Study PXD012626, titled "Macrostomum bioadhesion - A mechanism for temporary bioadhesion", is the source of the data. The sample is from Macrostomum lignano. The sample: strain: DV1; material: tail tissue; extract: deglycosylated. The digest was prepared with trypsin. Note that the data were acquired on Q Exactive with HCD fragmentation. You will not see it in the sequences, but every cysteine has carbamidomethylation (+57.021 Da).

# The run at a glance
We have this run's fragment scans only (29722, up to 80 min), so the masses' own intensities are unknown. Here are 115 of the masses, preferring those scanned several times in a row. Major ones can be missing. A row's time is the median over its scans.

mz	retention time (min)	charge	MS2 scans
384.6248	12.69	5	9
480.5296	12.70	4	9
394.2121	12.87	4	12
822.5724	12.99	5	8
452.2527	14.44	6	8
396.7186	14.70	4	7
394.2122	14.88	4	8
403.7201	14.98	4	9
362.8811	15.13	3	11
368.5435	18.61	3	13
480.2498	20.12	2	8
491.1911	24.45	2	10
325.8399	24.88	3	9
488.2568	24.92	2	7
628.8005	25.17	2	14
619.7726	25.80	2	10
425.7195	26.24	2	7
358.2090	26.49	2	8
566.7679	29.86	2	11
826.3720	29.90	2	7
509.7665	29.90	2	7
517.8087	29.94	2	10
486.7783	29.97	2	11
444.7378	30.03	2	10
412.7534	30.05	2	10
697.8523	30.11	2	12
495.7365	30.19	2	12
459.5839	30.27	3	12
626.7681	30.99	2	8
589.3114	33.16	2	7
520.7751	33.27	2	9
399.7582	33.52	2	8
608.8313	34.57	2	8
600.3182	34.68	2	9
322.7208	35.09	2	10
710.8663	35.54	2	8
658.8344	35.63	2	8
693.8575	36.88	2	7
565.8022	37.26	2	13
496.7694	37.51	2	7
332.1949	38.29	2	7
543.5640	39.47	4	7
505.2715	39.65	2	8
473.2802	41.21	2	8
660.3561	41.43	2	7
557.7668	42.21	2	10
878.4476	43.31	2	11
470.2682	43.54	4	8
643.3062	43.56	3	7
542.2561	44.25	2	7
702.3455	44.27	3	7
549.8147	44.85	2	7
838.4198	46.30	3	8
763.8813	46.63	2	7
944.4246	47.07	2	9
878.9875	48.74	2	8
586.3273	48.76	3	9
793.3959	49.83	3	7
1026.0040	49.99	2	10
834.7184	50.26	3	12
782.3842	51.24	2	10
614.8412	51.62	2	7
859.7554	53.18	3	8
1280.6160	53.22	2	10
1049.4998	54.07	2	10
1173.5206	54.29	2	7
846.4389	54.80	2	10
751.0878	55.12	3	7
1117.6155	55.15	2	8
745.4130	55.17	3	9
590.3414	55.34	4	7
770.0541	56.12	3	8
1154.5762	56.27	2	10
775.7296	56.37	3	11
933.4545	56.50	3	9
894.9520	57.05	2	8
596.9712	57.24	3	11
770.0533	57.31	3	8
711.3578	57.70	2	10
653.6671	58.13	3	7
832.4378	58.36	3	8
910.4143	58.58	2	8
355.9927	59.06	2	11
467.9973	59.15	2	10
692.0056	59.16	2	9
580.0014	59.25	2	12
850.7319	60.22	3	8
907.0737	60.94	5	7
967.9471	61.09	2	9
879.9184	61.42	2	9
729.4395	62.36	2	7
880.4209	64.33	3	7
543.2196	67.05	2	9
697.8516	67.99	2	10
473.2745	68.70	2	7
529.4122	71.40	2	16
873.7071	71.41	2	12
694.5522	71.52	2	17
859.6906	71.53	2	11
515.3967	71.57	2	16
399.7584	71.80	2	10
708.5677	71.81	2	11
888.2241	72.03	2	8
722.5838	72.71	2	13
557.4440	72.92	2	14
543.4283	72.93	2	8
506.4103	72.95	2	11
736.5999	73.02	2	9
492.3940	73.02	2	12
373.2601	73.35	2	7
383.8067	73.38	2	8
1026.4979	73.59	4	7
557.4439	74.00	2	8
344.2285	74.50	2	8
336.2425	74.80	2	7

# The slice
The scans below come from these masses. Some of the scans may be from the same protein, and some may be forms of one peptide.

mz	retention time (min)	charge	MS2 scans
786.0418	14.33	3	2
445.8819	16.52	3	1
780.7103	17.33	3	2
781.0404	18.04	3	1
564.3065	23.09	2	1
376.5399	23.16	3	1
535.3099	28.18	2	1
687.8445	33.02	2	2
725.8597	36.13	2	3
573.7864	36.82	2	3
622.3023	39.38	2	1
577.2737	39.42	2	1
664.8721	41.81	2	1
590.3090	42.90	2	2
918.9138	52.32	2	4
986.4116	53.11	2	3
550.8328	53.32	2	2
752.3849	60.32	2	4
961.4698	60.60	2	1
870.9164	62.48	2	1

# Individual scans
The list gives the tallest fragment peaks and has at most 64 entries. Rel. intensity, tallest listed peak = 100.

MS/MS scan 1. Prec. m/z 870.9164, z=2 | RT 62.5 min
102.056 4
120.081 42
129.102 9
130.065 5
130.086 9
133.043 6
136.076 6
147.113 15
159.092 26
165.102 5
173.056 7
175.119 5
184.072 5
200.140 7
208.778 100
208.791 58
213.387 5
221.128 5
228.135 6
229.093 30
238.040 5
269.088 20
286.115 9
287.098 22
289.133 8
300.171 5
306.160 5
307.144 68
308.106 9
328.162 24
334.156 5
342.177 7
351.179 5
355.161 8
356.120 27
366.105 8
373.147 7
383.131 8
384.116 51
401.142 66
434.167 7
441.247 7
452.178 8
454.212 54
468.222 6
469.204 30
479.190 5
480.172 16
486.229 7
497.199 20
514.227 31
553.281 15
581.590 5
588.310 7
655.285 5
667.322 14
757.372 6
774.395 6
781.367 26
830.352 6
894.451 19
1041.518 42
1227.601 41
Peptide call: DGNNIWFLNNVFCK
Conf.: 99%
Source protein: Calpain catalytic domain-containing protein (A0A1I8IB90)
Annotation:
102.056 4 unknown
120.081 42 immonium F
129.102 9 y1-H2O
130.065 5 unknown
130.086 9 y1-NH3
133.043 6 immonium C(cam)
136.076 6 unknown
147.113 15 y1
159.092 26 immonium W
165.102 5 unknown
173.056 7 b2
175.119 5 unknown
184.072 5 unknown
200.140 7 int(NI-CO)
208.778 100 unknown
208.791 58 unknown
213.387 5 unknown
221.128 5 unknown
228.135 6 int(NI)
229.093 30 int(NN)
238.040 5 unknown
269.088 20 b3-H2O
286.115 9 int(GNN)
287.098 22 b3
289.133 8 y2-H2O
300.171 5 int(IW)
306.160 5 int(WF-CO)
307.144 68 y2
308.106 9 int(FC)
328.162 24 int(NNV)
334.156 5 int(WF)
342.177 7 int(NNI)
351.179 5 unknown
355.161 8 unknown
356.120 27 unknown
366.105 8 unknown
373.147 7 a4
383.131 8 b4-H2O
384.116 51 b4-NH3
401.142 66 b4
434.167 7 unknown
441.247 7 int(LNNV)
452.178 8 unknown
454.212 54 y3
468.222 6 unknown
469.204 30 unknown
479.190 5 unknown
480.172 16 unknown
486.229 7 a5
497.199 20 b5-NH3
514.227 31 b5
553.281 15 y4
581.590 5 unknown
588.310 7 unknown
655.285 5 unknown
667.322 14 y5
757.372 6 unknown
774.395 6 unknown
781.367 26 y6
830.352 6 b7-NH3
894.451 19 y7
1041.518 42 y8
1227.601 41 y9

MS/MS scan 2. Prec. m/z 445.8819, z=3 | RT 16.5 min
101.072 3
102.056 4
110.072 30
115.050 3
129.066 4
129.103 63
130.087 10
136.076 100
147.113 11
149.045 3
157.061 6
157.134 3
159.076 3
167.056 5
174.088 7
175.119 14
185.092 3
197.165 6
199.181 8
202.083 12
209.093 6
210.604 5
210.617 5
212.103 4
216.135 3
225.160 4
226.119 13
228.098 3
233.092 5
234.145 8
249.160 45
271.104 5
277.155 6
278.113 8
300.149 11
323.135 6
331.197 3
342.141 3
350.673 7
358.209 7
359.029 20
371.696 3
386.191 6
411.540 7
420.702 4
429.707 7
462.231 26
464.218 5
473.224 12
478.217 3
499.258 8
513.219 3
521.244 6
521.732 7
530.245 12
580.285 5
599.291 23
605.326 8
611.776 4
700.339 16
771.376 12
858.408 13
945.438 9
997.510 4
Peptide call: LYNSSATHGTER
Conf.: 99%
Source protein: Uncharacterized protein (BOX15_Mlig004829g1, A0A267FTD6)
Annotation:
101.072 3 unknown
102.056 4 immonium E
110.072 30 immonium H
115.050 3 unknown
129.066 4 unknown
129.103 63 unknown
130.087 10 unknown
136.076 100 immonium Y
147.113 11 unknown
149.045 3 unknown
157.061 6 unknown
157.134 3 unknown
159.076 3 int(SA)
167.056 5 unknown
174.088 7 int(NS-CO)
175.119 14 y1
185.092 3 unknown
197.165 6 unknown
199.181 8 unknown
202.083 12 int(NS)
209.093 6 unknown
210.604 5 unknown
210.617 5 unknown
212.103 4 unknown
216.135 3 unknown
225.160 4 unknown
226.119 13 unknown
228.098 3 unknown
233.092 5 unknown
234.145 8 unknown
249.160 45 a2
271.104 5 unknown
277.155 6 b2
278.113 8 int(YN)
300.149 11 y5^2
323.135 6 unknown
331.197 3 unknown
342.141 3 unknown
350.673 7 y6^2
358.209 7 unknown
359.029 20 unknown
371.696 3 unknown
386.191 6 y7^2
411.540 7 unknown
420.702 4 y8-H2O^2
429.707 7 y8^2
462.231 26 y4
464.218 5 y9-H2O^2
473.224 12 y9^2
478.217 3 unknown
499.258 8 unknown
513.219 3 unknown
521.244 6 y10-H2O^2
521.732 7 y10-NH3^2
530.245 12 y10^2
580.285 5 unknown
599.291 23 y5
605.326 8 unknown
611.776 4 y11^2
700.339 16 y6
771.376 12 y7
858.408 13 y8
945.438 9 y9
997.510 4 unknown

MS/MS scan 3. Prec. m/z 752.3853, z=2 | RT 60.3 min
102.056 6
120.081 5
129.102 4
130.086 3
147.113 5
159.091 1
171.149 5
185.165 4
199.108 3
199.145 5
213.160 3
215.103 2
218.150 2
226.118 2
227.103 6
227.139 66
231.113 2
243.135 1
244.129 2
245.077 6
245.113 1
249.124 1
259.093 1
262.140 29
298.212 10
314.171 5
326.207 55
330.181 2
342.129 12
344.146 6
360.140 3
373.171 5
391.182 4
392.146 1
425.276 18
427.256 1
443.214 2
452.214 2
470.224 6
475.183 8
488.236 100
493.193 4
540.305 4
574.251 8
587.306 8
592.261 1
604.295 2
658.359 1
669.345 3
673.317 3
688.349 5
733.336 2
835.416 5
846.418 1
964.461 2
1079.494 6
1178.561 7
Peptide call: (ac)-ALVVDEFTVPEDK
Conf.: 99%
Source protein: EF-hand domain-containing protein (BOX15_Mlig012703g3, A0A267H0I8)
Annotation:
102.056 6 immonium E
120.081 5 immonium F
129.102 4 y1-H2O
130.086 3 y1-NH3
147.113 5 y1
159.091 1 unknown
171.149 5 unknown
185.165 4 int(LV-CO)
199.108 3 int(PE-CO)
199.145 5 a2
213.160 3 int(LV)
215.103 2 int(VD)
218.150 2 unknown
226.118 2 unknown
227.103 6 int(PE)
227.139 66 b2
231.113 2 int(FT-H2O)
243.135 1 unknown
244.129 2 y2-H2O
245.077 6 int(DE)
245.113 1 y2-NH3
249.124 1 int(FT)
259.093 1 unknown
262.140 29 y2
298.212 10 a3
314.171 5 int(VVD)
326.207 55 b3
330.181 2 unknown
342.129 12 int(PED)
344.146 6 int(VDE)
360.140 3 unknown
373.171 5 y3-H2O
391.182 4 y3
392.146 1 int(DEF)
425.276 18 b4
427.256 1 int(LVVD)
443.214 2 int(VVDE)
452.214 2 unknown
470.224 6 y4-H2O
475.183 8 unknown
488.236 100 y4
493.193 4 int(DEFT)
540.305 4 b5
574.251 8 unknown
587.306 8 y5
592.261 1 unknown
604.295 2 unknown
658.359 1 unknown
669.345 3 b6
673.317 3 unknown
688.349 5 y6
733.336 2 unknown
835.416 5 y7
846.418 1 unknown
964.461 2 y8
1079.494 6 y9
1178.561 7 y10

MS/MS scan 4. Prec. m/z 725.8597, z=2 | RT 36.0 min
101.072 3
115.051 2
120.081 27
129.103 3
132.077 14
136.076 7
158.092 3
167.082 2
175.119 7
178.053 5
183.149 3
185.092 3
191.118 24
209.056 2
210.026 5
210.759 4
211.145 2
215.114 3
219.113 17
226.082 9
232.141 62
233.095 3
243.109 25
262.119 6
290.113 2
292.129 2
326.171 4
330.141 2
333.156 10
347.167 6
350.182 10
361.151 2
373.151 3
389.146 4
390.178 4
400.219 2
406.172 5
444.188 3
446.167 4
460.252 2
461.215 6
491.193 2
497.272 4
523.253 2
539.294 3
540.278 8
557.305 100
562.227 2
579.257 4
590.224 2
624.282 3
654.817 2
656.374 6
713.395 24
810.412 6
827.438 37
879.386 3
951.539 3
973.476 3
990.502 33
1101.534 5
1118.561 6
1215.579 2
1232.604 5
Peptide call: AFNQYNGVPLDGR
Conf.: 99%
Source protein: RRM domain-containing protein (BOX15_Mlig001018g11, A0A267GLZ9)
Annotation:
101.072 3 immonium Q
115.051 2 unknown
120.081 27 immonium F
129.103 3 unknown
132.077 14 unknown
136.076 7 immonium Y
158.092 3 y1-NH3
167.082 2 unknown
175.119 7 y1
178.053 5 unknown
183.149 3 int(PL-CO)
185.092 3 unknown
191.118 24 a2
209.056 2 unknown
210.026 5 unknown
210.759 4 unknown
211.145 2 int(PL)
215.114 3 y2-NH3
219.113 17 b2
226.082 9 unknown
232.141 62 y2
233.095 3 unknown
243.109 25 int(NQ)
262.119 6 int(FN)
290.113 2 unknown
292.129 2 int(QY)
326.171 4 int(PLD)
330.141 2 y3-NH3
333.156 10 b3
347.167 6 y3
350.182 10 unknown
361.151 2 unknown
373.151 3 unknown
389.146 4 unknown
390.178 4 int(FNQ)
400.219 2 unknown
406.172 5 int(NQY)
444.188 3 b4-NH3
446.167 4 unknown
460.252 2 y4
461.215 6 b4
491.193 2 unknown
497.272 4 unknown
523.253 2 unknown
539.294 3 y5-H2O
540.278 8 y5-NH3
557.305 100 y5
562.227 2 unknown
579.257 4 unknown
590.224 2 unknown
624.282 3 b5
654.817 2 unknown
656.374 6 y6
713.395 24 y7
810.412 6 y8-NH3
827.438 37 y8
879.386 3 unknown
951.539 3 unknown
973.476 3 y9-NH3
990.502 33 y9
1101.534 5 y10-NH3
1118.561 6 y10
1215.579 2 y11-NH3
1232.604 5 y11

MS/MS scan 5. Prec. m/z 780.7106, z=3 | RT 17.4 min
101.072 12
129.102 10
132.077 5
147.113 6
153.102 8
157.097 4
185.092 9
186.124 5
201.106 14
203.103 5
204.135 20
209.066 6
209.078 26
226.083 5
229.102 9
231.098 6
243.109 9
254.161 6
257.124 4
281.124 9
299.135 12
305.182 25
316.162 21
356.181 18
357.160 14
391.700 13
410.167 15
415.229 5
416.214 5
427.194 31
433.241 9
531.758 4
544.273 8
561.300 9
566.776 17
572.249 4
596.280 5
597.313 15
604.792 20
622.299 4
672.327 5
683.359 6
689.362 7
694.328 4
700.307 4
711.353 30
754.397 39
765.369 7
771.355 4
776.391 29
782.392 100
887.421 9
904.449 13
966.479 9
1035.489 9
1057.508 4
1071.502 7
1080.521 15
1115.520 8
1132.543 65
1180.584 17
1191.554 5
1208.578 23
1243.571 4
Peptide call: RPASANNAPSNQPMQSQQQTGK
Conf.: 99%
Source protein: RRM domain-containing protein (BOX15_Mlig001018g11, A0A267GLZ9)
Annotation:
101.072 12 immonium Q
129.102 10 y1-H2O
132.077 5 unknown
147.113 6 y1
153.102 8 unknown
157.097 4 int(PS-CO)
185.092 9 int(PS)
186.124 5 y2-H2O
201.106 14 int(PM-CO)
203.103 5 unknown
204.135 20 y2
209.066 6 unknown
209.078 26 unknown
226.083 5 unknown
229.102 9 int(PM)
231.098 6 unknown
243.109 9 int(NQ)
254.161 6 b2
257.124 4 int(QQ)
281.124 9 int(PSN-H2O)
299.135 12 int(PSN)
305.182 25 y3
316.162 21 unknown
356.181 18 b7^2
357.160 14 int(QPM)
391.700 13 b8^2
410.167 15 unknown
415.229 5 y4-H2O
416.214 5 y4-NH3
427.194 31 int(PSNQ)
433.241 9 y4
531.758 4 b11-H2O^2
544.273 8 y5-NH3
561.300 9 y5
566.776 17 y10^2
572.249 4 int(PMQSQ)
596.280 5 b12-NH3^2
597.313 15 b6
604.792 20 b12^2
622.299 4 unknown
672.327 5 y6-NH3
683.359 6 a7
689.362 7 y6
694.328 4 b7-NH3
700.307 4 int(PMQSQQ)
711.353 30 b7
754.397 39 a8
765.369 7 b8-NH3
771.355 4 y14-NH3^2
776.391 29 y7
782.392 100 b8
887.421 9 y8-NH3
904.449 13 y8
966.479 9 b10
1035.489 9 y9
1057.508 4 unknown
1071.502 7 unknown
1080.521 15 b11
1115.520 8 y10-NH3
1132.543 65 y10
1180.584 17 a12
1191.554 5 b12-NH3
1208.578 23 b12
1243.571 4 y11-NH3

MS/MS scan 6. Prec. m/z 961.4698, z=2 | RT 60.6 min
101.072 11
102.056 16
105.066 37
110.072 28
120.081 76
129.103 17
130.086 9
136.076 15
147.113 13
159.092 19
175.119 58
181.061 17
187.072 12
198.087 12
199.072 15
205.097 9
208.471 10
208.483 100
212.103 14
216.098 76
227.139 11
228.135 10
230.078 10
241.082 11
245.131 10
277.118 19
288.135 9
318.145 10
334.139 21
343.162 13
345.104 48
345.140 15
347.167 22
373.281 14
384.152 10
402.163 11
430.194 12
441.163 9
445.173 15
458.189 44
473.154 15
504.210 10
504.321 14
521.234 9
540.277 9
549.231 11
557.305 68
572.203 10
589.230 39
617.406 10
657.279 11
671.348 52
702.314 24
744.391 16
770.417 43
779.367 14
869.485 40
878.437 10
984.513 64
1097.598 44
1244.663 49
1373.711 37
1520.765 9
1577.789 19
Peptide call: SQEGFEFLDVVNPLGDR
Conf.: 99%
Source protein: Calpain catalytic domain-containing protein (A0A1I8IB90)
Annotation:
101.072 11 immonium Q
102.056 16 immonium E
105.066 37 unknown
110.072 28 unknown
120.081 76 immonium F
129.103 17 unknown
130.086 9 unknown
136.076 15 unknown
147.113 13 unknown
159.092 19 unknown
175.119 58 y1
181.061 17 unknown
187.072 12 int(EG)
198.087 12 b2-H2O
199.072 15 b2-NH3
205.097 9 int(GF)
208.471 10 unknown
208.483 100 unknown
212.103 14 int(NP)
216.098 76 b2
227.139 11 unknown
228.135 10 unknown
230.078 10 unknown
241.082 11 unknown
245.131 10 unknown
277.118 19 int(FE)
288.135 9 unknown
318.145 10 unknown
334.139 21 int(EGF)
343.162 13 unknown
345.104 48 unknown
345.140 15 b3
347.167 22 y3
373.281 14 unknown
384.152 10 b4-H2O
402.163 11 b4
430.194 12 unknown
441.163 9 unknown
445.173 15 unknown
458.189 44 unknown
473.154 15 unknown
504.210 10 unknown
504.321 14 unknown
521.234 9 a5
540.277 9 y5-NH3
549.231 11 b5
557.305 68 y5
572.203 10 unknown
589.230 39 unknown
617.406 10 unknown
657.279 11 unknown
671.348 52 y6
702.314 24 unknown
744.391 16 unknown
770.417 43 y7
779.367 14 unknown
869.485 40 y8
878.437 10 unknown
984.513 64 y9
1097.598 44 y10
1244.663 49 y11
1373.711 37 y12
1520.765 9 y13
1577.789 19 y14

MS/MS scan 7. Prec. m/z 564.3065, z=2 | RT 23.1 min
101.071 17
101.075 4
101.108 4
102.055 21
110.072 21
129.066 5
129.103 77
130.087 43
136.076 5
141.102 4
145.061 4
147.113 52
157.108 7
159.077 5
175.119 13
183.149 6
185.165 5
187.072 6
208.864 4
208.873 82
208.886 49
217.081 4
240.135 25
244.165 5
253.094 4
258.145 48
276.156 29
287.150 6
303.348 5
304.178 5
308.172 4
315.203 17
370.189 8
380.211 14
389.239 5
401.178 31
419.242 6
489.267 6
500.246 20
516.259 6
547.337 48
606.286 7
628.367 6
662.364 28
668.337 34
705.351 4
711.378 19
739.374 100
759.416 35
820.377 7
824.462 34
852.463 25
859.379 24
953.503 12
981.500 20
Peptide call: REDVPAAIEK
Conf.: 99%
Source protein: Calpain catalytic domain-containing protein (A0A1I8IB90)
Annotation:
101.071 17 unknown
101.075 4 unknown
101.108 4 immonium K
102.055 21 immonium E
110.072 21 unknown
129.066 5 unknown
129.103 77 y1-H2O
130.087 43 y1-NH3
136.076 5 unknown
141.102 4 unknown
145.061 4 unknown
147.113 52 y1
157.108 7 unknown
159.077 5 unknown
175.119 13 unknown
183.149 6 unknown
185.165 5 unknown
187.072 6 unknown
208.864 4 unknown
208.873 82 unknown
208.886 49 unknown
217.081 4 unknown
240.135 25 int(PAA)
244.165 5 unknown
253.094 4 unknown
258.145 48 y2-H2O
276.156 29 y2
287.150 6 unknown
303.348 5 unknown
304.178 5 unknown
308.172 4 unknown
315.203 17 unknown
370.189 8 b7^2
380.211 14 unknown
389.239 5 y3
401.178 31 b3
419.242 6 unknown
489.267 6 unknown
500.246 20 b4
516.259 6 unknown
547.337 48 unknown
606.286 7 unknown
628.367 6 y6
662.364 28 unknown
668.337 34 b6
705.351 4 unknown
711.378 19 a7
739.374 100 b7
759.416 35 unknown
820.377 7 unknown
824.462 34 a8
852.463 25 b8
859.379 24 unknown
953.503 12 y9-H2O
981.500 20 b9

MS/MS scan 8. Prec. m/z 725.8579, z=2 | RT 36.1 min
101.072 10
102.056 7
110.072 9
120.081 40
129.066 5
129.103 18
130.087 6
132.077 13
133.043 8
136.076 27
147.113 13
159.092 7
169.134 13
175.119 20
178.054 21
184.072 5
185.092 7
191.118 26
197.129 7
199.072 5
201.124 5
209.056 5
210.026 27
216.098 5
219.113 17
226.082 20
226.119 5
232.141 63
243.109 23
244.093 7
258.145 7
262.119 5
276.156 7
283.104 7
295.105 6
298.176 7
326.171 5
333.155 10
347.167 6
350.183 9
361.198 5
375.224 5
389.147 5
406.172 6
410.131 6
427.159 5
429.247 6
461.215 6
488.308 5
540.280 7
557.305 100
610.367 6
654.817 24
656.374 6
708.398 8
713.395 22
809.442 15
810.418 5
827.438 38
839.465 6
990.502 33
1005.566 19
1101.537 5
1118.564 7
The same precursor as scan 4 and at about the same time. Shared peaks include that scan's y2, y3, y5, y6, y7, y8, y9 and y10.
Peptide call: AFNQYNGVPLDGR
Conf.: 99%
Source protein: RRM domain-containing protein (BOX15_Mlig001018g11, A0A267GLZ9)
Annotation:
101.072 10 immonium Q
102.056 7 unknown
110.072 9 unknown
120.081 40 immonium F
129.066 5 unknown
129.103 18 unknown
130.087 6 unknown
132.077 13 unknown
133.043 8 unknown
136.076 27 immonium Y
147.113 13 unknown
159.092 7 unknown
169.134 13 int(VP-CO)
175.119 20 y1
178.054 21 unknown
184.072 5 unknown
185.092 7 unknown
191.118 26 a2
197.129 7 int(VP)
199.072 5 unknown
201.124 5 unknown
209.056 5 unknown
210.026 27 unknown
216.098 5 unknown
219.113 17 b2
226.082 20 unknown
226.119 5 unknown
232.141 63 y2
243.109 23 int(NQ)
244.093 7 unknown
258.145 7 unknown
262.119 5 int(FN)
276.156 7 unknown
283.104 7 unknown
295.105 6 unknown
298.176 7 unknown
326.171 5 int(PLD)
333.155 10 b3
347.167 6 y3
350.183 9 unknown
361.198 5 unknown
375.224 5 unknown
389.147 5 unknown
406.172 6 int(NQY)
410.131 6 unknown
427.159 5 unknown
429.247 6 unknown
461.215 6 b4
488.308 5 unknown
540.280 7 y5-NH3
557.305 100 y5
610.367 6 unknown
654.817 24 unknown
656.374 6 y6
708.398 8 unknown
713.395 22 y7
809.442 15 unknown
810.418 5 y8-NH3
827.438 38 y8
839.465 6 unknown
990.502 33 y9
1005.566 19 unknown
1101.537 5 y10-NH3
1118.564 7 y10

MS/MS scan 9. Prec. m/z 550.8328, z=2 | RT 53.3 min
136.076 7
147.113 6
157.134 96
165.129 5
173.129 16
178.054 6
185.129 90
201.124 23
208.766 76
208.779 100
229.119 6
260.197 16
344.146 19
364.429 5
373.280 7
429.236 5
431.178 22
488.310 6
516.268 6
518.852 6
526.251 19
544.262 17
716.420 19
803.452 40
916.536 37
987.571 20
Peptide call: IALSLDDIIK
Conf.: 99%
Source protein: RRM domain-containing protein (BOX15_Mlig001018g11, A0A267GLZ9)
Annotation:
136.076 7 unknown
147.113 6 y1
157.134 96 a2
165.129 5 unknown
173.129 16 int(LS-CO)
178.054 6 unknown
185.129 90 b2
201.124 23 int(LS)
208.766 76 unknown
208.779 100 unknown
229.119 6 int(LD)
260.197 16 y2
344.146 19 int(LDD)
364.429 5 unknown
373.280 7 y3
429.236 5 int(LSLD)
431.178 22 int(SLDD)
488.310 6 y4
516.268 6 unknown
518.852 6 unknown
526.251 19 unknown
544.262 17 unknown
716.420 19 y6
803.452 40 y7
916.536 37 y8
987.571 20 y9

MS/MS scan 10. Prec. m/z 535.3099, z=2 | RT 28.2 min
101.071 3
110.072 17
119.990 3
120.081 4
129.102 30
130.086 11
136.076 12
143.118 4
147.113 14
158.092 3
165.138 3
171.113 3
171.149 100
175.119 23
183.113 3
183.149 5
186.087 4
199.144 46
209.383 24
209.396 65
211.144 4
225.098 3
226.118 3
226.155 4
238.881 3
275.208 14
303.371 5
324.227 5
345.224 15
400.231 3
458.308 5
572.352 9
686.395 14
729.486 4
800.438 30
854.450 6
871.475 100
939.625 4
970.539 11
Peptide call: VVANNNLGLR
Conf.: 99%
Source protein: Calpain catalytic domain-containing protein (A0A1I8IB90)
Annotation:
101.071 3 unknown
110.072 17 unknown
119.990 3 unknown
120.081 4 unknown
129.102 30 unknown
130.086 11 unknown
136.076 12 unknown
143.118 4 int(VA-CO)
147.113 14 unknown
158.092 3 y1-NH3
165.138 3 unknown
171.113 3 int(VA)
171.149 100 a2
175.119 23 y1
183.113 3 unknown
183.149 5 unknown
186.087 4 int(AN)
199.144 46 b2
209.383 24 unknown
209.396 65 unknown
211.144 4 unknown
225.098 3 unknown
226.118 3 unknown
226.155 4 unknown
238.881 3 unknown
275.208 14 unknown
303.371 5 unknown
324.227 5 unknown
345.224 15 y3
400.231 3 unknown
458.308 5 y4
572.352 9 y5
686.395 14 y6
729.486 4 unknown
800.438 30 y7
854.450 6 y8-NH3
871.475 100 y8
939.625 4 unknown
970.539 11 y9

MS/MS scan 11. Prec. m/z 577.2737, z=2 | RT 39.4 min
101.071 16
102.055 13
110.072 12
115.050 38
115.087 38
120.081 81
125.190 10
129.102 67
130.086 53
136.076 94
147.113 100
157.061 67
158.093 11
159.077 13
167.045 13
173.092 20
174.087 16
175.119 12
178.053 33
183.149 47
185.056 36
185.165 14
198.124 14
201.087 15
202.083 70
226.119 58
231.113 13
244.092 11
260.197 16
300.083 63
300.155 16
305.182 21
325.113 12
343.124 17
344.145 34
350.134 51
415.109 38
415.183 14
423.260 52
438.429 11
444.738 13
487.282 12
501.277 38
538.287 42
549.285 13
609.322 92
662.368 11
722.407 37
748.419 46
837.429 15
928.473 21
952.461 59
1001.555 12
Peptide call: SNDDLADYIK
Conf.: 99%
Source protein: Calpain catalytic domain-containing protein (A0A1I8IB90)
Annotation:
101.071 16 unknown
102.055 13 unknown
110.072 12 unknown
115.050 38 unknown
115.087 38 unknown
120.081 81 unknown
125.190 10 unknown
129.102 67 y1-H2O
130.086 53 y1-NH3
136.076 94 immonium Y
147.113 100 y1
157.061 67 unknown
158.093 11 unknown
159.077 13 unknown
167.045 13 unknown
173.092 20 unknown
174.087 16 a2
175.119 12 unknown
178.053 33 unknown
183.149 47 unknown
185.056 36 b2-NH3
185.165 14 unknown
198.124 14 unknown
201.087 15 unknown
202.083 70 b2
226.119 58 unknown
231.113 13 unknown
244.092 11 unknown
260.197 16 y2
300.083 63 b3-NH3
300.155 16 int(DLA)
305.182 21 unknown
325.113 12 unknown
343.124 17 unknown
344.145 34 int(DDL)
350.134 51 int(ADY)
415.109 38 b4-NH3
415.183 14 int(DDLA)
423.260 52 y3
438.429 11 unknown
444.738 13 unknown
487.282 12 unknown
501.277 38 unknown
538.287 42 y4
549.285 13 unknown
609.322 92 y5
662.368 11 unknown
722.407 37 y6
748.419 46 unknown
837.429 15 y7
928.473 21 unknown
952.461 59 y8
1001.555 12 unknown

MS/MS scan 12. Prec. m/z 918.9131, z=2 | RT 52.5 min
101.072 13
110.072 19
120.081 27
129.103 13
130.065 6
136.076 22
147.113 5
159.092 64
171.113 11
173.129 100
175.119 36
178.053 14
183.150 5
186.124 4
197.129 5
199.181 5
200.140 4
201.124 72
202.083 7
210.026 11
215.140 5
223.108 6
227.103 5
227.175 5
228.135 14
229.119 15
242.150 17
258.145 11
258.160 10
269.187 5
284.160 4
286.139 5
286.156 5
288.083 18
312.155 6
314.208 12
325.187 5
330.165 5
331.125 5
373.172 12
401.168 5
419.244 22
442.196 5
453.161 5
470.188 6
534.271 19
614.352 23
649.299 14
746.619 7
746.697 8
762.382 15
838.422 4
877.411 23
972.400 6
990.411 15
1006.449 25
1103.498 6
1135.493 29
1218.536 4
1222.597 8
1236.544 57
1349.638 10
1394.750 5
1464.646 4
Peptide call: SLGDDLTEEDIDDMIR
Conf.: 99%
Source protein: EF-hand domain-containing protein (BOX15_Mlig012703g3, A0A267H0I8)
Annotation:
101.072 13 unknown
110.072 19 unknown
120.081 27 unknown
129.103 13 unknown
130.065 6 unknown
136.076 22 unknown
147.113 5 unknown
159.092 64 unknown
171.113 11 int(LG)
173.129 100 a2
175.119 36 y1
178.053 14 unknown
183.150 5 unknown
186.124 4 unknown
197.129 5 int(LT-H2O)
199.181 5 unknown
200.140 4 unknown
201.124 72 b2
202.083 7 unknown
210.026 11 unknown
215.140 5 int(LT)
223.108 6 unknown
227.103 5 unknown
227.175 5 unknown
228.135 14 unknown
229.119 15 int(DL)
242.150 17 unknown
258.145 11 b3
258.160 10 unknown
269.187 5 unknown
284.160 4 unknown
286.139 5 int(LGD)
286.156 5 unknown
288.083 18 int(GDD)
312.155 6 int(DLT-H2O)
314.208 12 unknown
325.187 5 unknown
330.165 5 int(DLT)
331.125 5 unknown
373.172 12 b4
401.168 5 int(LGDD)
419.244 22 y3
442.196 5 unknown
453.161 5 unknown
470.188 6 b5-H2O
534.271 19 y4
614.352 23 unknown
649.299 14 y5
746.619 7 unknown
746.697 8 unknown
762.382 15 y6
838.422 4 unknown
877.411 23 y7
972.400 6 unknown
990.411 15 unknown
1006.449 25 y8
1103.498 6 unknown
1135.493 29 y9
1218.536 4 y10-H2O
1222.597 8 unknown
1236.544 57 y10
1349.638 10 y11
1394.750 5 unknown
1464.646 4 y12

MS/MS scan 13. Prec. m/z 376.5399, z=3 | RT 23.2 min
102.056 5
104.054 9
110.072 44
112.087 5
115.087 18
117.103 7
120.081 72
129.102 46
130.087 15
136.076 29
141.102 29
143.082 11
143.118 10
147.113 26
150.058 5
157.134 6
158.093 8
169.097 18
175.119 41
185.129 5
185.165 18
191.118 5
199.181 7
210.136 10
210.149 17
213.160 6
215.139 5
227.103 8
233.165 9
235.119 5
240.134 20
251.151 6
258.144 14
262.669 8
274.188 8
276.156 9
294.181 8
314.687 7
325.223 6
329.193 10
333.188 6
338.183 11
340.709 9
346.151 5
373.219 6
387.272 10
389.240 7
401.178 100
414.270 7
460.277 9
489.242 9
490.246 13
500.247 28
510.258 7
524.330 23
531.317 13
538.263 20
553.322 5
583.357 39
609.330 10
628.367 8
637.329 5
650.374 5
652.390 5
The same neutral mass as scan 7, at another charge and at about the same time. The peaks in common include scan 7's b3, b4, y1, y2, y3 and y6.
Peptide call: REDVPAAIEK
Conf.: 99%
Source protein: Calpain catalytic domain-containing protein (A0A1I8IB90)
Annotation:
102.056 5 immonium E
104.054 9 unknown
110.072 44 unknown
112.087 5 immonium R-NH3
115.087 18 unknown
117.103 7 unknown
120.081 72 unknown
129.102 46 y1-H2O
130.087 15 y1-NH3
136.076 29 unknown
141.102 29 unknown
143.082 11 unknown
143.118 10 unknown
147.113 26 y1
150.058 5 unknown
157.134 6 unknown
158.093 8 unknown
169.097 18 unknown
175.119 41 unknown
185.129 5 unknown
185.165 18 unknown
191.118 5 unknown
199.181 7 unknown
210.136 10 unknown
210.149 17 unknown
213.160 6 unknown
215.139 5 unknown
227.103 8 unknown
233.165 9 unknown
235.119 5 unknown
240.134 20 int(PAA)
251.151 6 unknown
258.144 14 y2-H2O
262.669 8 unknown
274.188 8 unknown
276.156 9 y2
294.181 8 unknown
314.687 7 y6^2
325.223 6 unknown
329.193 10 unknown
333.188 6 unknown
338.183 11 unknown
340.709 9 unknown
346.151 5 unknown
373.219 6 unknown
387.272 10 unknown
389.240 7 y3
401.178 100 b3
414.270 7 unknown
460.277 9 y4
489.242 9 unknown
490.246 13 unknown
500.247 28 b4
510.258 7 unknown
524.330 23 unknown
531.317 13 y5
538.263 20 unknown
553.322 5 unknown
583.357 39 unknown
609.330 10 unknown
628.367 8 y6
637.329 5 unknown
650.374 5 unknown
652.390 5 unknown

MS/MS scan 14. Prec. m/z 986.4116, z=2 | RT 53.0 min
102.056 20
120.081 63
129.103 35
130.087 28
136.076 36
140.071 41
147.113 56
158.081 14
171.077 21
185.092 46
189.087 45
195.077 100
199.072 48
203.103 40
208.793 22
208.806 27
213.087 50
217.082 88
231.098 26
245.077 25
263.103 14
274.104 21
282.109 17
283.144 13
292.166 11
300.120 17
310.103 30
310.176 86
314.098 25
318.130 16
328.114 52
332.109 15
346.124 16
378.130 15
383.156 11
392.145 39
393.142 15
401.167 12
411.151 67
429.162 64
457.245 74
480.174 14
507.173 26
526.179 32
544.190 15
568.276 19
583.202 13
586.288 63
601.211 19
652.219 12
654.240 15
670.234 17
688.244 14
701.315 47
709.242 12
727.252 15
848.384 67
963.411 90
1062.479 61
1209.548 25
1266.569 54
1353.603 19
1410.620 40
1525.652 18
Peptide call: ETDTDGSGFVDFDEFYK
Conf.: 99%
Source protein: EF-hand domain-containing protein (BOX15_Mlig012703g3, A0A267H0I8)
Annotation:
102.056 20 a1
120.081 63 immonium F
129.103 35 y1-H2O
130.087 28 y1-NH3
136.076 36 immonium Y
140.071 41 unknown
147.113 56 y1
158.081 14 unknown
171.077 21 unknown
185.092 46 unknown
189.087 45 int(TD-CO)
195.077 100 unknown
199.072 48 int(TD-H2O)
203.103 40 a2
208.793 22 unknown
208.806 27 unknown
213.087 50 b2-H2O
217.082 88 int(TD)
231.098 26 b2
245.077 25 int(DE)
263.103 14 int(DF)
274.104 21 int(TDG)
282.109 17 unknown
283.144 13 unknown
292.166 11 y2-H2O
300.120 17 unknown
310.103 30 unknown
310.176 86 y2
314.098 25 int(DTD-H2O)
318.130 16 a3
328.114 52 b3-H2O
332.109 15 int(DTD)
346.124 16 b3
378.130 15 int(DFD)
383.156 11 unknown
392.145 39 int(FDE)
393.142 15 unknown
401.167 12 unknown
411.151 67 unknown
429.162 64 b4-H2O
457.245 74 y3
480.174 14 unknown
507.173 26 int(DFDE)
526.179 32 unknown
544.190 15 b5-H2O
568.276 19 y4-H2O
583.202 13 unknown
586.288 63 y4
601.211 19 b6-H2O
652.219 12 unknown
654.240 15 unknown
670.234 17 unknown
688.244 14 b7-H2O
701.315 47 y5
709.242 12 unknown
727.252 15 unknown
848.384 67 y6
963.411 90 y7
1062.479 61 y8
1209.548 25 y9
1266.569 54 y10
1353.603 19 y11
1410.620 40 y12
1525.652 18 y13

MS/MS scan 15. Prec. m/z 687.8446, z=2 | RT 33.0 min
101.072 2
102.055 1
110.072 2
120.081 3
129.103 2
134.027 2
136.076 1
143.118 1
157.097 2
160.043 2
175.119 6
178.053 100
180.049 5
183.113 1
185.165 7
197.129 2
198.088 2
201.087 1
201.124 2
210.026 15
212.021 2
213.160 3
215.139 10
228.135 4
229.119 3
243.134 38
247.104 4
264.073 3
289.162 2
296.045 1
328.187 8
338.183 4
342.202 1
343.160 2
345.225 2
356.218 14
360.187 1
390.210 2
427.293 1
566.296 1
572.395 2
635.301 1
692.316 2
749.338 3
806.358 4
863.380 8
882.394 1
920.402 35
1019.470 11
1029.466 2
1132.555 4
Peptide call: IELVGGGGGGGMTGGR
Conf.: 99%
Source protein: RRM domain-containing protein (BOX15_Mlig001018g11, A0A267GLZ9)
Annotation:
101.072 2 unknown
102.055 1 immonium E
110.072 2 unknown
120.081 3 unknown
129.103 2 int(VG-CO)
134.027 2 unknown
136.076 1 unknown
143.118 1 unknown
157.097 2 int(VG)
160.043 2 unknown
175.119 6 y1
178.053 100 unknown
180.049 5 unknown
183.113 1 unknown
185.165 7 int(LV-CO)
197.129 2 unknown
198.088 2 unknown
201.087 1 unknown
201.124 2 unknown
210.026 15 unknown
212.021 2 unknown
213.160 3 int(LV)
215.139 10 a2
228.135 4 unknown
229.119 3 unknown
243.134 38 b2
247.104 4 unknown
264.073 3 unknown
289.162 2 y3
296.045 1 unknown
328.187 8 unknown
338.183 4 unknown
342.202 1 int(ELV)
343.160 2 unknown
345.225 2 unknown
356.218 14 b3
360.187 1 unknown
390.210 2 y4
427.293 1 unknown
566.296 1 unknown
572.395 2 unknown
635.301 1 unknown
692.316 2 y8
749.338 3 y9
806.358 4 y10
863.380 8 y11
882.394 1 unknown
920.402 35 y12
1019.470 11 y13
1029.466 2 unknown
1132.555 4 y14

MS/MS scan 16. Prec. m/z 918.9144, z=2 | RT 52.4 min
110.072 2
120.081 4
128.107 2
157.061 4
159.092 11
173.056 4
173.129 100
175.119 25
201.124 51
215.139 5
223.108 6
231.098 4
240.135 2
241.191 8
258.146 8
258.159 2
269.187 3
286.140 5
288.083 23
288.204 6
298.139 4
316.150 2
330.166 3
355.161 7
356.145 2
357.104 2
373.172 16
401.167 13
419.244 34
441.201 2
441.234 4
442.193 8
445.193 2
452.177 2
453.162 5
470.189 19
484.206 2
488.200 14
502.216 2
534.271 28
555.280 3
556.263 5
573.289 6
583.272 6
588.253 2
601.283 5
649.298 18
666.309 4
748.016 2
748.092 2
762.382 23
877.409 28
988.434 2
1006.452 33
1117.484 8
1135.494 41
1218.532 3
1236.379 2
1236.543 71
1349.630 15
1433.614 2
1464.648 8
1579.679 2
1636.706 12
Same precursor as scan 12 and at about the same time. Shared peaks include that scan's y5, y6, y7, y8, y9, y10, y11 and y12.
Peptide call: SLGDDLTEEDIDDMIR
Conf.: 99%
Source protein: EF-hand domain-containing protein (BOX15_Mlig012703g3, A0A267H0I8)
Annotation:
110.072 2 unknown
120.081 4 unknown
128.107 2 unknown
157.061 4 unknown
159.092 11 unknown
173.056 4 int(GD)
173.129 100 a2
175.119 25 y1
201.124 51 b2
215.139 5 int(LT)
223.108 6 unknown
231.098 4 int(TE)
240.135 2 b3-H2O
241.191 8 unknown
258.146 8 b3
258.159 2 unknown
269.187 3 unknown
286.140 5 int(LGD)
288.083 23 int(GDD)
288.204 6 y2
298.139 4 unknown
316.150 2 unknown
330.166 3 int(DLT)
355.161 7 b4-H2O
356.145 2 unknown
357.104 2 unknown
373.172 16 b4
401.167 13 int(LGDD)
419.244 34 y3
441.201 2 unknown
441.234 4 unknown
442.193 8 unknown
445.193 2 int(DDLT)
452.177 2 unknown
453.162 5 unknown
470.189 19 b5-H2O
484.206 2 unknown
488.200 14 b5
502.216 2 unknown
534.271 28 y4
555.280 3 unknown
556.263 5 unknown
573.289 6 a6
583.272 6 b6-H2O
588.253 2 unknown
601.283 5 b6
649.298 18 y5
666.309 4 y11-H2O^2
748.016 2 unknown
748.092 2 unknown
762.382 23 y6
877.409 28 y7
988.434 2 y8-H2O
1006.452 33 y8
1117.484 8 y9-H2O
1135.494 41 y9
1218.532 3 y10-H2O
1236.379 2 unknown
1236.543 71 y10
1349.630 15 y11
1433.614 2 unknown
1464.648 8 y12
1579.679 2 y13
1636.706 12 y14

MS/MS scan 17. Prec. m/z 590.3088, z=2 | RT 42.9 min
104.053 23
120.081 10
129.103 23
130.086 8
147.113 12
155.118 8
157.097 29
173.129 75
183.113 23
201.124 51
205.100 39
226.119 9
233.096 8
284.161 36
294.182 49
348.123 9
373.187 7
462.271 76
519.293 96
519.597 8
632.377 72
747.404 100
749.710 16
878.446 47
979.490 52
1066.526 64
Peptide call: ISTMDLGPAFK
Conf.: 99%
Source protein: EF-hand domain-containing protein (BOX15_Mlig012703g3, A0A267H0I8)
Annotation:
104.053 23 immonium M
120.081 10 immonium F
129.103 23 y1-H2O
130.086 8 y1-NH3
147.113 12 y1
155.118 8 unknown
157.097 29 unknown
173.129 75 a2
183.113 23 b2-H2O
201.124 51 b2
205.100 39 int(TM-CO)
226.119 9 int(GPA)
233.096 8 int(TM)
284.161 36 b3-H2O
294.182 49 y2
348.123 9 int(TMD)
373.187 7 int(GPAF)
462.271 76 y4
519.293 96 y5
519.597 8 unknown
632.377 72 y6
747.404 100 y7
749.710 16 unknown
878.446 47 y8
979.490 52 y9
1066.526 64 y10

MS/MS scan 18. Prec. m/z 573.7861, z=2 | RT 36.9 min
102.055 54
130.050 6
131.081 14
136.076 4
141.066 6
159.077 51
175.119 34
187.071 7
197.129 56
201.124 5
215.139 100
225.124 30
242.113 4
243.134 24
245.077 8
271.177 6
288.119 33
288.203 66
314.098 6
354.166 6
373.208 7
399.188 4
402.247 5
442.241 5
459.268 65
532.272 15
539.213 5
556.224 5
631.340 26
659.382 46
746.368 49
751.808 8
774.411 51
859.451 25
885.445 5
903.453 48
Peptide call: TGEIDVEDLR
Conf.: 99%
Source protein: EF-hand domain-containing protein (BOX15_Mlig012703g3, A0A267H0I8)
Annotation:
102.055 54 immonium E
130.050 6 unknown
131.081 14 a2
136.076 4 unknown
141.066 6 b2-H2O
159.077 51 b2
175.119 34 y1
187.071 7 unknown
197.129 56 unknown
201.124 5 unknown
215.139 100 unknown
225.124 30 unknown
242.113 4 unknown
243.134 24 unknown
245.077 8 unknown
271.177 6 y2-NH3
288.119 33 b3
288.203 66 y2
314.098 6 unknown
354.166 6 unknown
373.208 7 unknown
399.188 4 unknown
402.247 5 unknown
442.241 5 unknown
459.268 65 unknown
532.272 15 y4
539.213 5 unknown
556.224 5 unknown
631.340 26 y5
659.382 46 unknown
746.368 49 y6
751.808 8 unknown
774.411 51 unknown
859.451 25 y7
885.445 5 unknown
903.453 48 unknown

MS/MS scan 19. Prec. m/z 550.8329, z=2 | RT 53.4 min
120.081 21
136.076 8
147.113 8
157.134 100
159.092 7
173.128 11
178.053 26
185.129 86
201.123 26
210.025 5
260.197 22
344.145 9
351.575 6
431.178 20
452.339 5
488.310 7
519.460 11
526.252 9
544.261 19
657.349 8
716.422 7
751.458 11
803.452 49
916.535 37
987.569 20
Same precursor as scan 9 and at about the same time. Recurring here: scan 9's b2, y1, y2, y4, y6, y7, y8 and y9.
Peptide call: IALSLDDIIK
Conf.: 99%
Source protein: RRM domain-containing protein (BOX15_Mlig001018g11, A0A267GLZ9)
Annotation:
120.081 21 unknown
136.076 8 unknown
147.113 8 y1
157.134 100 a2
159.092 7 unknown
173.128 11 int(LS-CO)
178.053 26 unknown
185.129 86 b2
201.123 26 int(LS)
210.025 5 unknown
260.197 22 y2
344.145 9 int(LDD)
351.575 6 unknown
431.178 20 int(SLDD)
452.339 5 unknown
488.310 7 y4
519.460 11 unknown
526.252 9 unknown
544.261 19 unknown
657.349 8 unknown
716.422 7 y6
751.458 11 unknown
803.452 49 y7
916.535 37 y8
987.569 20 y9

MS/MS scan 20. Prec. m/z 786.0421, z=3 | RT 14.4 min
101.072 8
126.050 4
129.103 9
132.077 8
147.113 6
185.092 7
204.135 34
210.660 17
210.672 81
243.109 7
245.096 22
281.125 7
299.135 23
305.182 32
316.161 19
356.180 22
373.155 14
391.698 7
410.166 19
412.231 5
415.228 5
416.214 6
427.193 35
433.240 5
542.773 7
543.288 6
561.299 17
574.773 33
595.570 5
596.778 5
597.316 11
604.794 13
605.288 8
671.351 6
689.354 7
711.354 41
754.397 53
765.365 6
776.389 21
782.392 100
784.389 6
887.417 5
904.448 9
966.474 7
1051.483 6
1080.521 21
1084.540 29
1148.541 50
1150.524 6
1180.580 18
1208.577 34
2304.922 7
Against scan 5, the neutral mass is about 15.99 Da heavier. Shared peaks include scan 5's y1, y2, y3, y4, y5, y6, y7 and y8. Moved by the same mass, divided by the ion's charge: that scan's y9 to 1051.48, y10 to 1148.54, y10^2 to 574.77.
Peptide call: RPASANNAPSNQPM(ox)QSQQQTGK
Conf.: 99%
Source protein: RRM domain-containing protein (BOX15_Mlig001018g11, A0A267GLZ9)
Annotation:
101.072 8 immonium Q
126.050 4 unknown
129.103 9 y1-H2O
132.077 8 unknown
147.113 6 y1
185.092 7 int(PS)
204.135 34 y2
210.660 17 unknown
210.672 81 unknown
243.109 7 int(NQ)
245.096 22 int(PM(ox))
281.125 7 int(PSN-H2O)
299.135 23 int(PSN)
305.182 32 y3
316.161 19 unknown
356.180 22 b7^2
373.155 14 int(QPM(ox))
391.698 7 b8^2
410.166 19 unknown
412.231 5 b4
415.228 5 y4-H2O
416.214 6 y4-NH3
427.193 35 int(PSNQ)
433.240 5 y4
542.773 7 y10-CH4SO^2
543.288 6 y5-H2O
561.299 17 y5
574.773 33 y10^2
595.570 5 unknown
596.778 5 unknown
597.316 11 b6
604.794 13 b12^2
605.288 8 unknown
671.351 6 y6-H2O
689.354 7 y6
711.354 41 b7
754.397 53 a8
765.365 6 b8-NH3
776.389 21 y7
782.392 100 b8
784.389 6 unknown
887.417 5 y8-NH3
904.448 9 y8
966.474 7 b10
1051.483 6 y9
1080.521 21 b11
1084.540 29 y10-CH4SO
1148.541 50 y10
1150.524 6 unknown
1180.580 18 a12
1208.577 34 b12
2304.922 7 unknown

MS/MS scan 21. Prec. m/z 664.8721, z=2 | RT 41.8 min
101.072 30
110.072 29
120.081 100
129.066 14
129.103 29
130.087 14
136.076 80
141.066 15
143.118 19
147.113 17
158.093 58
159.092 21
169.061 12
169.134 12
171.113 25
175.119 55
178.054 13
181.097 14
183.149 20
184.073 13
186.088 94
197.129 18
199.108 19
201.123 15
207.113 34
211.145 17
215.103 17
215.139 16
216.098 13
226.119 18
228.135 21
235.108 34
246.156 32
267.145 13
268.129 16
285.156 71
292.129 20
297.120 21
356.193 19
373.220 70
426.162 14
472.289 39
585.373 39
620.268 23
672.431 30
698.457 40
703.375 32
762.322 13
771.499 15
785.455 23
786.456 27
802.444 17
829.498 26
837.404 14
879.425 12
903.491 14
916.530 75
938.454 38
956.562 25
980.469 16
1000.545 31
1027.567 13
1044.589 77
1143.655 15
Peptide call: NAVQSMIIVPTR
Conf.: 99%
Source protein: RNA helicase (A0A1I8IM45)
Annotation:
101.072 30 immonium Q
110.072 29 unknown
120.081 100 unknown
129.066 14 unknown
129.103 29 unknown
130.087 14 unknown
136.076 80 unknown
141.066 15 unknown
143.118 19 unknown
147.113 17 unknown
158.093 58 a2
159.092 21 unknown
169.061 12 b2-NH3
169.134 12 unknown
171.113 25 unknown
175.119 55 y1
178.054 13 unknown
181.097 14 unknown
183.149 20 unknown
184.073 13 unknown
186.088 94 b2
197.129 18 unknown
199.108 19 unknown
201.123 15 unknown
207.113 34 unknown
211.145 17 unknown
215.103 17 unknown
215.139 16 unknown
216.098 13 unknown
226.119 18 unknown
228.135 21 unknown
235.108 34 unknown
246.156 32 unknown
267.145 13 b3-H2O
268.129 16 b3-NH3
285.156 71 b3
292.129 20 unknown
297.120 21 unknown
356.193 19 y3-NH3
373.220 70 y3
426.162 14 unknown
472.289 39 y4
585.373 39 y5
620.268 23 unknown
672.431 30 unknown
698.457 40 y6
703.375 32 unknown
762.322 13 unknown
771.499 15 unknown
785.455 23 unknown
786.456 27 unknown
802.444 17 unknown
829.498 26 y7
837.404 14 unknown
879.425 12 unknown
903.491 14 unknown
916.530 75 y8
938.454 38 unknown
956.562 25 unknown
980.469 16 unknown
1000.545 31 unknown
1027.567 13 y9-NH3
1044.589 77 y9
1143.655 15 y10

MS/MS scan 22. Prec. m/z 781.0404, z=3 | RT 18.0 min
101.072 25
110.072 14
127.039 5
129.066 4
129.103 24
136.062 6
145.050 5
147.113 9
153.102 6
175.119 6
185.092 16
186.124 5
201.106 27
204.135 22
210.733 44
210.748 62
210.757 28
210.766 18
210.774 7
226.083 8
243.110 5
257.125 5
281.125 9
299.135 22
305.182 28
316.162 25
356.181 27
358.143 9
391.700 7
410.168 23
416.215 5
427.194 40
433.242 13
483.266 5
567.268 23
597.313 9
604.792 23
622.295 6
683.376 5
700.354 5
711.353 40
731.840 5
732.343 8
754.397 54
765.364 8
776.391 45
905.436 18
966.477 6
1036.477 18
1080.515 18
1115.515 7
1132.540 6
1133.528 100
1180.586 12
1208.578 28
Against scan 5, this peptide measures about 0.99 Da heavier. The peaks in common include scan 5's b11, b12, b12^2, y1, y2, y3, y4 and y7. Moved by the same mass, divided by the ion's charge: that scan's y8 to 905.44, y9 to 1036.48, y10 to 1133.53, y10^2 to 567.27.
Peptide call: RPASANNAPSNQPMQ(deam)SQQQTGK
Conf.: 95%
Source protein: RRM domain-containing protein (BOX15_Mlig001018g11, A0A267GLZ9)
Annotation:
101.072 25 immonium Q
110.072 14 unknown
127.039 5 unknown
129.066 4 unknown
129.103 24 y1-H2O
136.062 6 unknown
145.050 5 unknown
147.113 9 y1
153.102 6 unknown
175.119 6 unknown
185.092 16 int(PS)
186.124 5 y2-H2O
201.106 27 unknown
204.135 22 y2
210.733 44 unknown
210.748 62 unknown
210.757 28 unknown
210.766 18 unknown
210.774 7 unknown
226.083 8 unknown
243.110 5 int(NQ)
257.125 5 int(QQ)
281.125 9 int(PSN-H2O)
299.135 22 int(PSN)
305.182 28 y3
316.162 25 unknown
356.181 27 b7^2
358.143 9 int(PMQ(deam))
391.700 7 b8^2
410.168 23 unknown
416.215 5 y4-NH3
427.194 40 int(PSNQ)
433.242 13 y4
483.266 5 b5
567.268 23 y10^2
597.313 9 b6
604.792 23 b12^2
622.295 6 y11-H2O^2
683.376 5 unknown
700.354 5 unknown
711.353 40 b7
731.840 5 y13^2
732.343 8 y13^2 M+1
754.397 54 unknown
765.364 8 b8-NH3
776.391 45 y7
905.436 18 y8
966.477 6 b10
1036.477 18 y9
1080.515 18 b11
1115.515 7 y10-H2O
1132.540 6 unknown
1133.528 100 y10
1180.586 12 a12
1208.578 28 b12

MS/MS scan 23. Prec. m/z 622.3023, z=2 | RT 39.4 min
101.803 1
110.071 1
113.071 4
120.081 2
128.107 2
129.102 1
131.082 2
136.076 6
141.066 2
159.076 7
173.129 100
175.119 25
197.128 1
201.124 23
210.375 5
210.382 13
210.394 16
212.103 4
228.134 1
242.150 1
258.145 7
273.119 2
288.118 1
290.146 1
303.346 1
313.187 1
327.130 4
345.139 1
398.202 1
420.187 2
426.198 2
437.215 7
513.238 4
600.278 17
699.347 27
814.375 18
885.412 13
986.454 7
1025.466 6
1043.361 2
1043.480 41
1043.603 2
Peptide call: SLGTADVYFDR
Conf.: 99%
Source protein: RRM domain-containing protein (BOX15_Mlig001018g11, A0A267GLZ9)
Annotation:
101.803 1 unknown
110.071 1 unknown
113.071 4 unknown
120.081 2 immonium F
128.107 2 unknown
129.102 1 unknown
131.082 2 int(GT-CO)
136.076 6 immonium Y
141.066 2 int(GT-H2O)
159.076 7 int(GT)
173.129 100 a2
175.119 25 y1
197.128 1 unknown
201.124 23 b2
210.375 5 unknown
210.382 13 unknown
210.394 16 unknown
212.103 4 unknown
228.134 1 unknown
242.150 1 unknown
258.145 7 b3
273.119 2 y2-NH3
288.118 1 int(TAD)
290.146 1 y2
303.346 1 unknown
313.187 1 unknown
327.130 4 unknown
345.139 1 int(GTAD)
398.202 1 unknown
420.187 2 y3-NH3
426.198 2 unknown
437.215 7 y3
513.238 4 y9-H2O^2
600.278 17 y4
699.347 27 y5
814.375 18 y6
885.412 13 y7
986.454 7 y8
1025.466 6 y9-H2O
1043.361 2 unknown
1043.480 41 y9
1043.603 2 unknown

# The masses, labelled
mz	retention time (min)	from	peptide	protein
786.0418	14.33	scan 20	RPASANNAPSNQPM(ox)QSQQQTGK	RRM domain-containing protein (A0A267GLZ9)
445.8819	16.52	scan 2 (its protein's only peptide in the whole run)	LYNSSATHGTER	Uncharacterized protein (A0A267FTD6) (rests on one peptide)
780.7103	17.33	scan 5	RPASANNAPSNQPMQSQQQTGK	RRM domain-containing protein (A0A267GLZ9)
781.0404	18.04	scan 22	RPASANNAPSNQPMQ(deam)SQQQTGK	RRM domain-containing protein (A0A267GLZ9)
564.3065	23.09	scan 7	REDVPAAIEK	Calpain catalytic domain-containing protein (A0A1I8IB90)
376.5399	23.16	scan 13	REDVPAAIEK	Calpain catalytic domain-containing protein (A0A1I8IB90)
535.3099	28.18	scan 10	VVANNNLGLR	Calpain catalytic domain-containing protein (A0A1I8IB90)
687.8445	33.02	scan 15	IELVGGGGGGGMTGGR	RRM domain-containing protein (A0A267GLZ9)
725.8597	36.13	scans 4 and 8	AFNQYNGVPLDGR	RRM domain-containing protein (A0A267GLZ9)
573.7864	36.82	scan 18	TGEIDVEDLR	EF-hand domain-containing protein (A0A267H0I8)
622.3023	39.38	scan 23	SLGTADVYFDR	RRM domain-containing protein (A0A267GLZ9)
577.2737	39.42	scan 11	SNDDLADYIK	Calpain catalytic domain-containing protein (A0A1I8IB90)
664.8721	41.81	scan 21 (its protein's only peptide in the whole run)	NAVQSMIIVPTR	RNA helicase (A0A1I8IM45) (rests on one peptide)
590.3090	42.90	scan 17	ISTMDLGPAFK	EF-hand domain-containing protein (A0A267H0I8)
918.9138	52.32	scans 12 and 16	SLGDDLTEEDIDDMIR	EF-hand domain-containing protein (A0A267H0I8)
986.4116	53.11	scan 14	ETDTDGSGFVDFDEFYK	EF-hand domain-containing protein (A0A267H0I8)
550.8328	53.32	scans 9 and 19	IALSLDDIIK	RRM domain-containing protein (A0A267GLZ9)
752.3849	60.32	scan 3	(ac)-ALVVDEFTVPEDK	EF-hand domain-containing protein (A0A267H0I8)
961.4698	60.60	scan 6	SQEGFEFLDVVNPLGDR	Calpain catalytic domain-containing protein (A0A1I8IB90)
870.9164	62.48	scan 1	DGNNIWFLNNVFCK	Calpain catalytic domain-containing protein (A0A1I8IB90)

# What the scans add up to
- Scans 1, 6, 7, 10, 11 and 13: 5 peptides of Calpain catalytic domain-containing protein (A0A1I8IB90). These scans cover residues 736-759, 774-783, 811-827 and 846-855 of its 2101 residues.
- Scans 3, 12, 14, 16, 17 and 18: 5 peptides of EF-hand domain-containing protein (BOX15_Mlig012703g3, A0A267H0I8). These scans cover residues 36-48, 67-77, 137-146 and 151-183 of its 188 residues.
- Scans 4, 5, 8, 9, 15, 19, 20, 22 and 23: 5 peptides of RRM domain-containing protein (BOX15_Mlig001018g11, A0A267GLZ9). These scans cover residues 5-14, 55-76, 114-124, 131-143 and 147-162 of its 237 residues.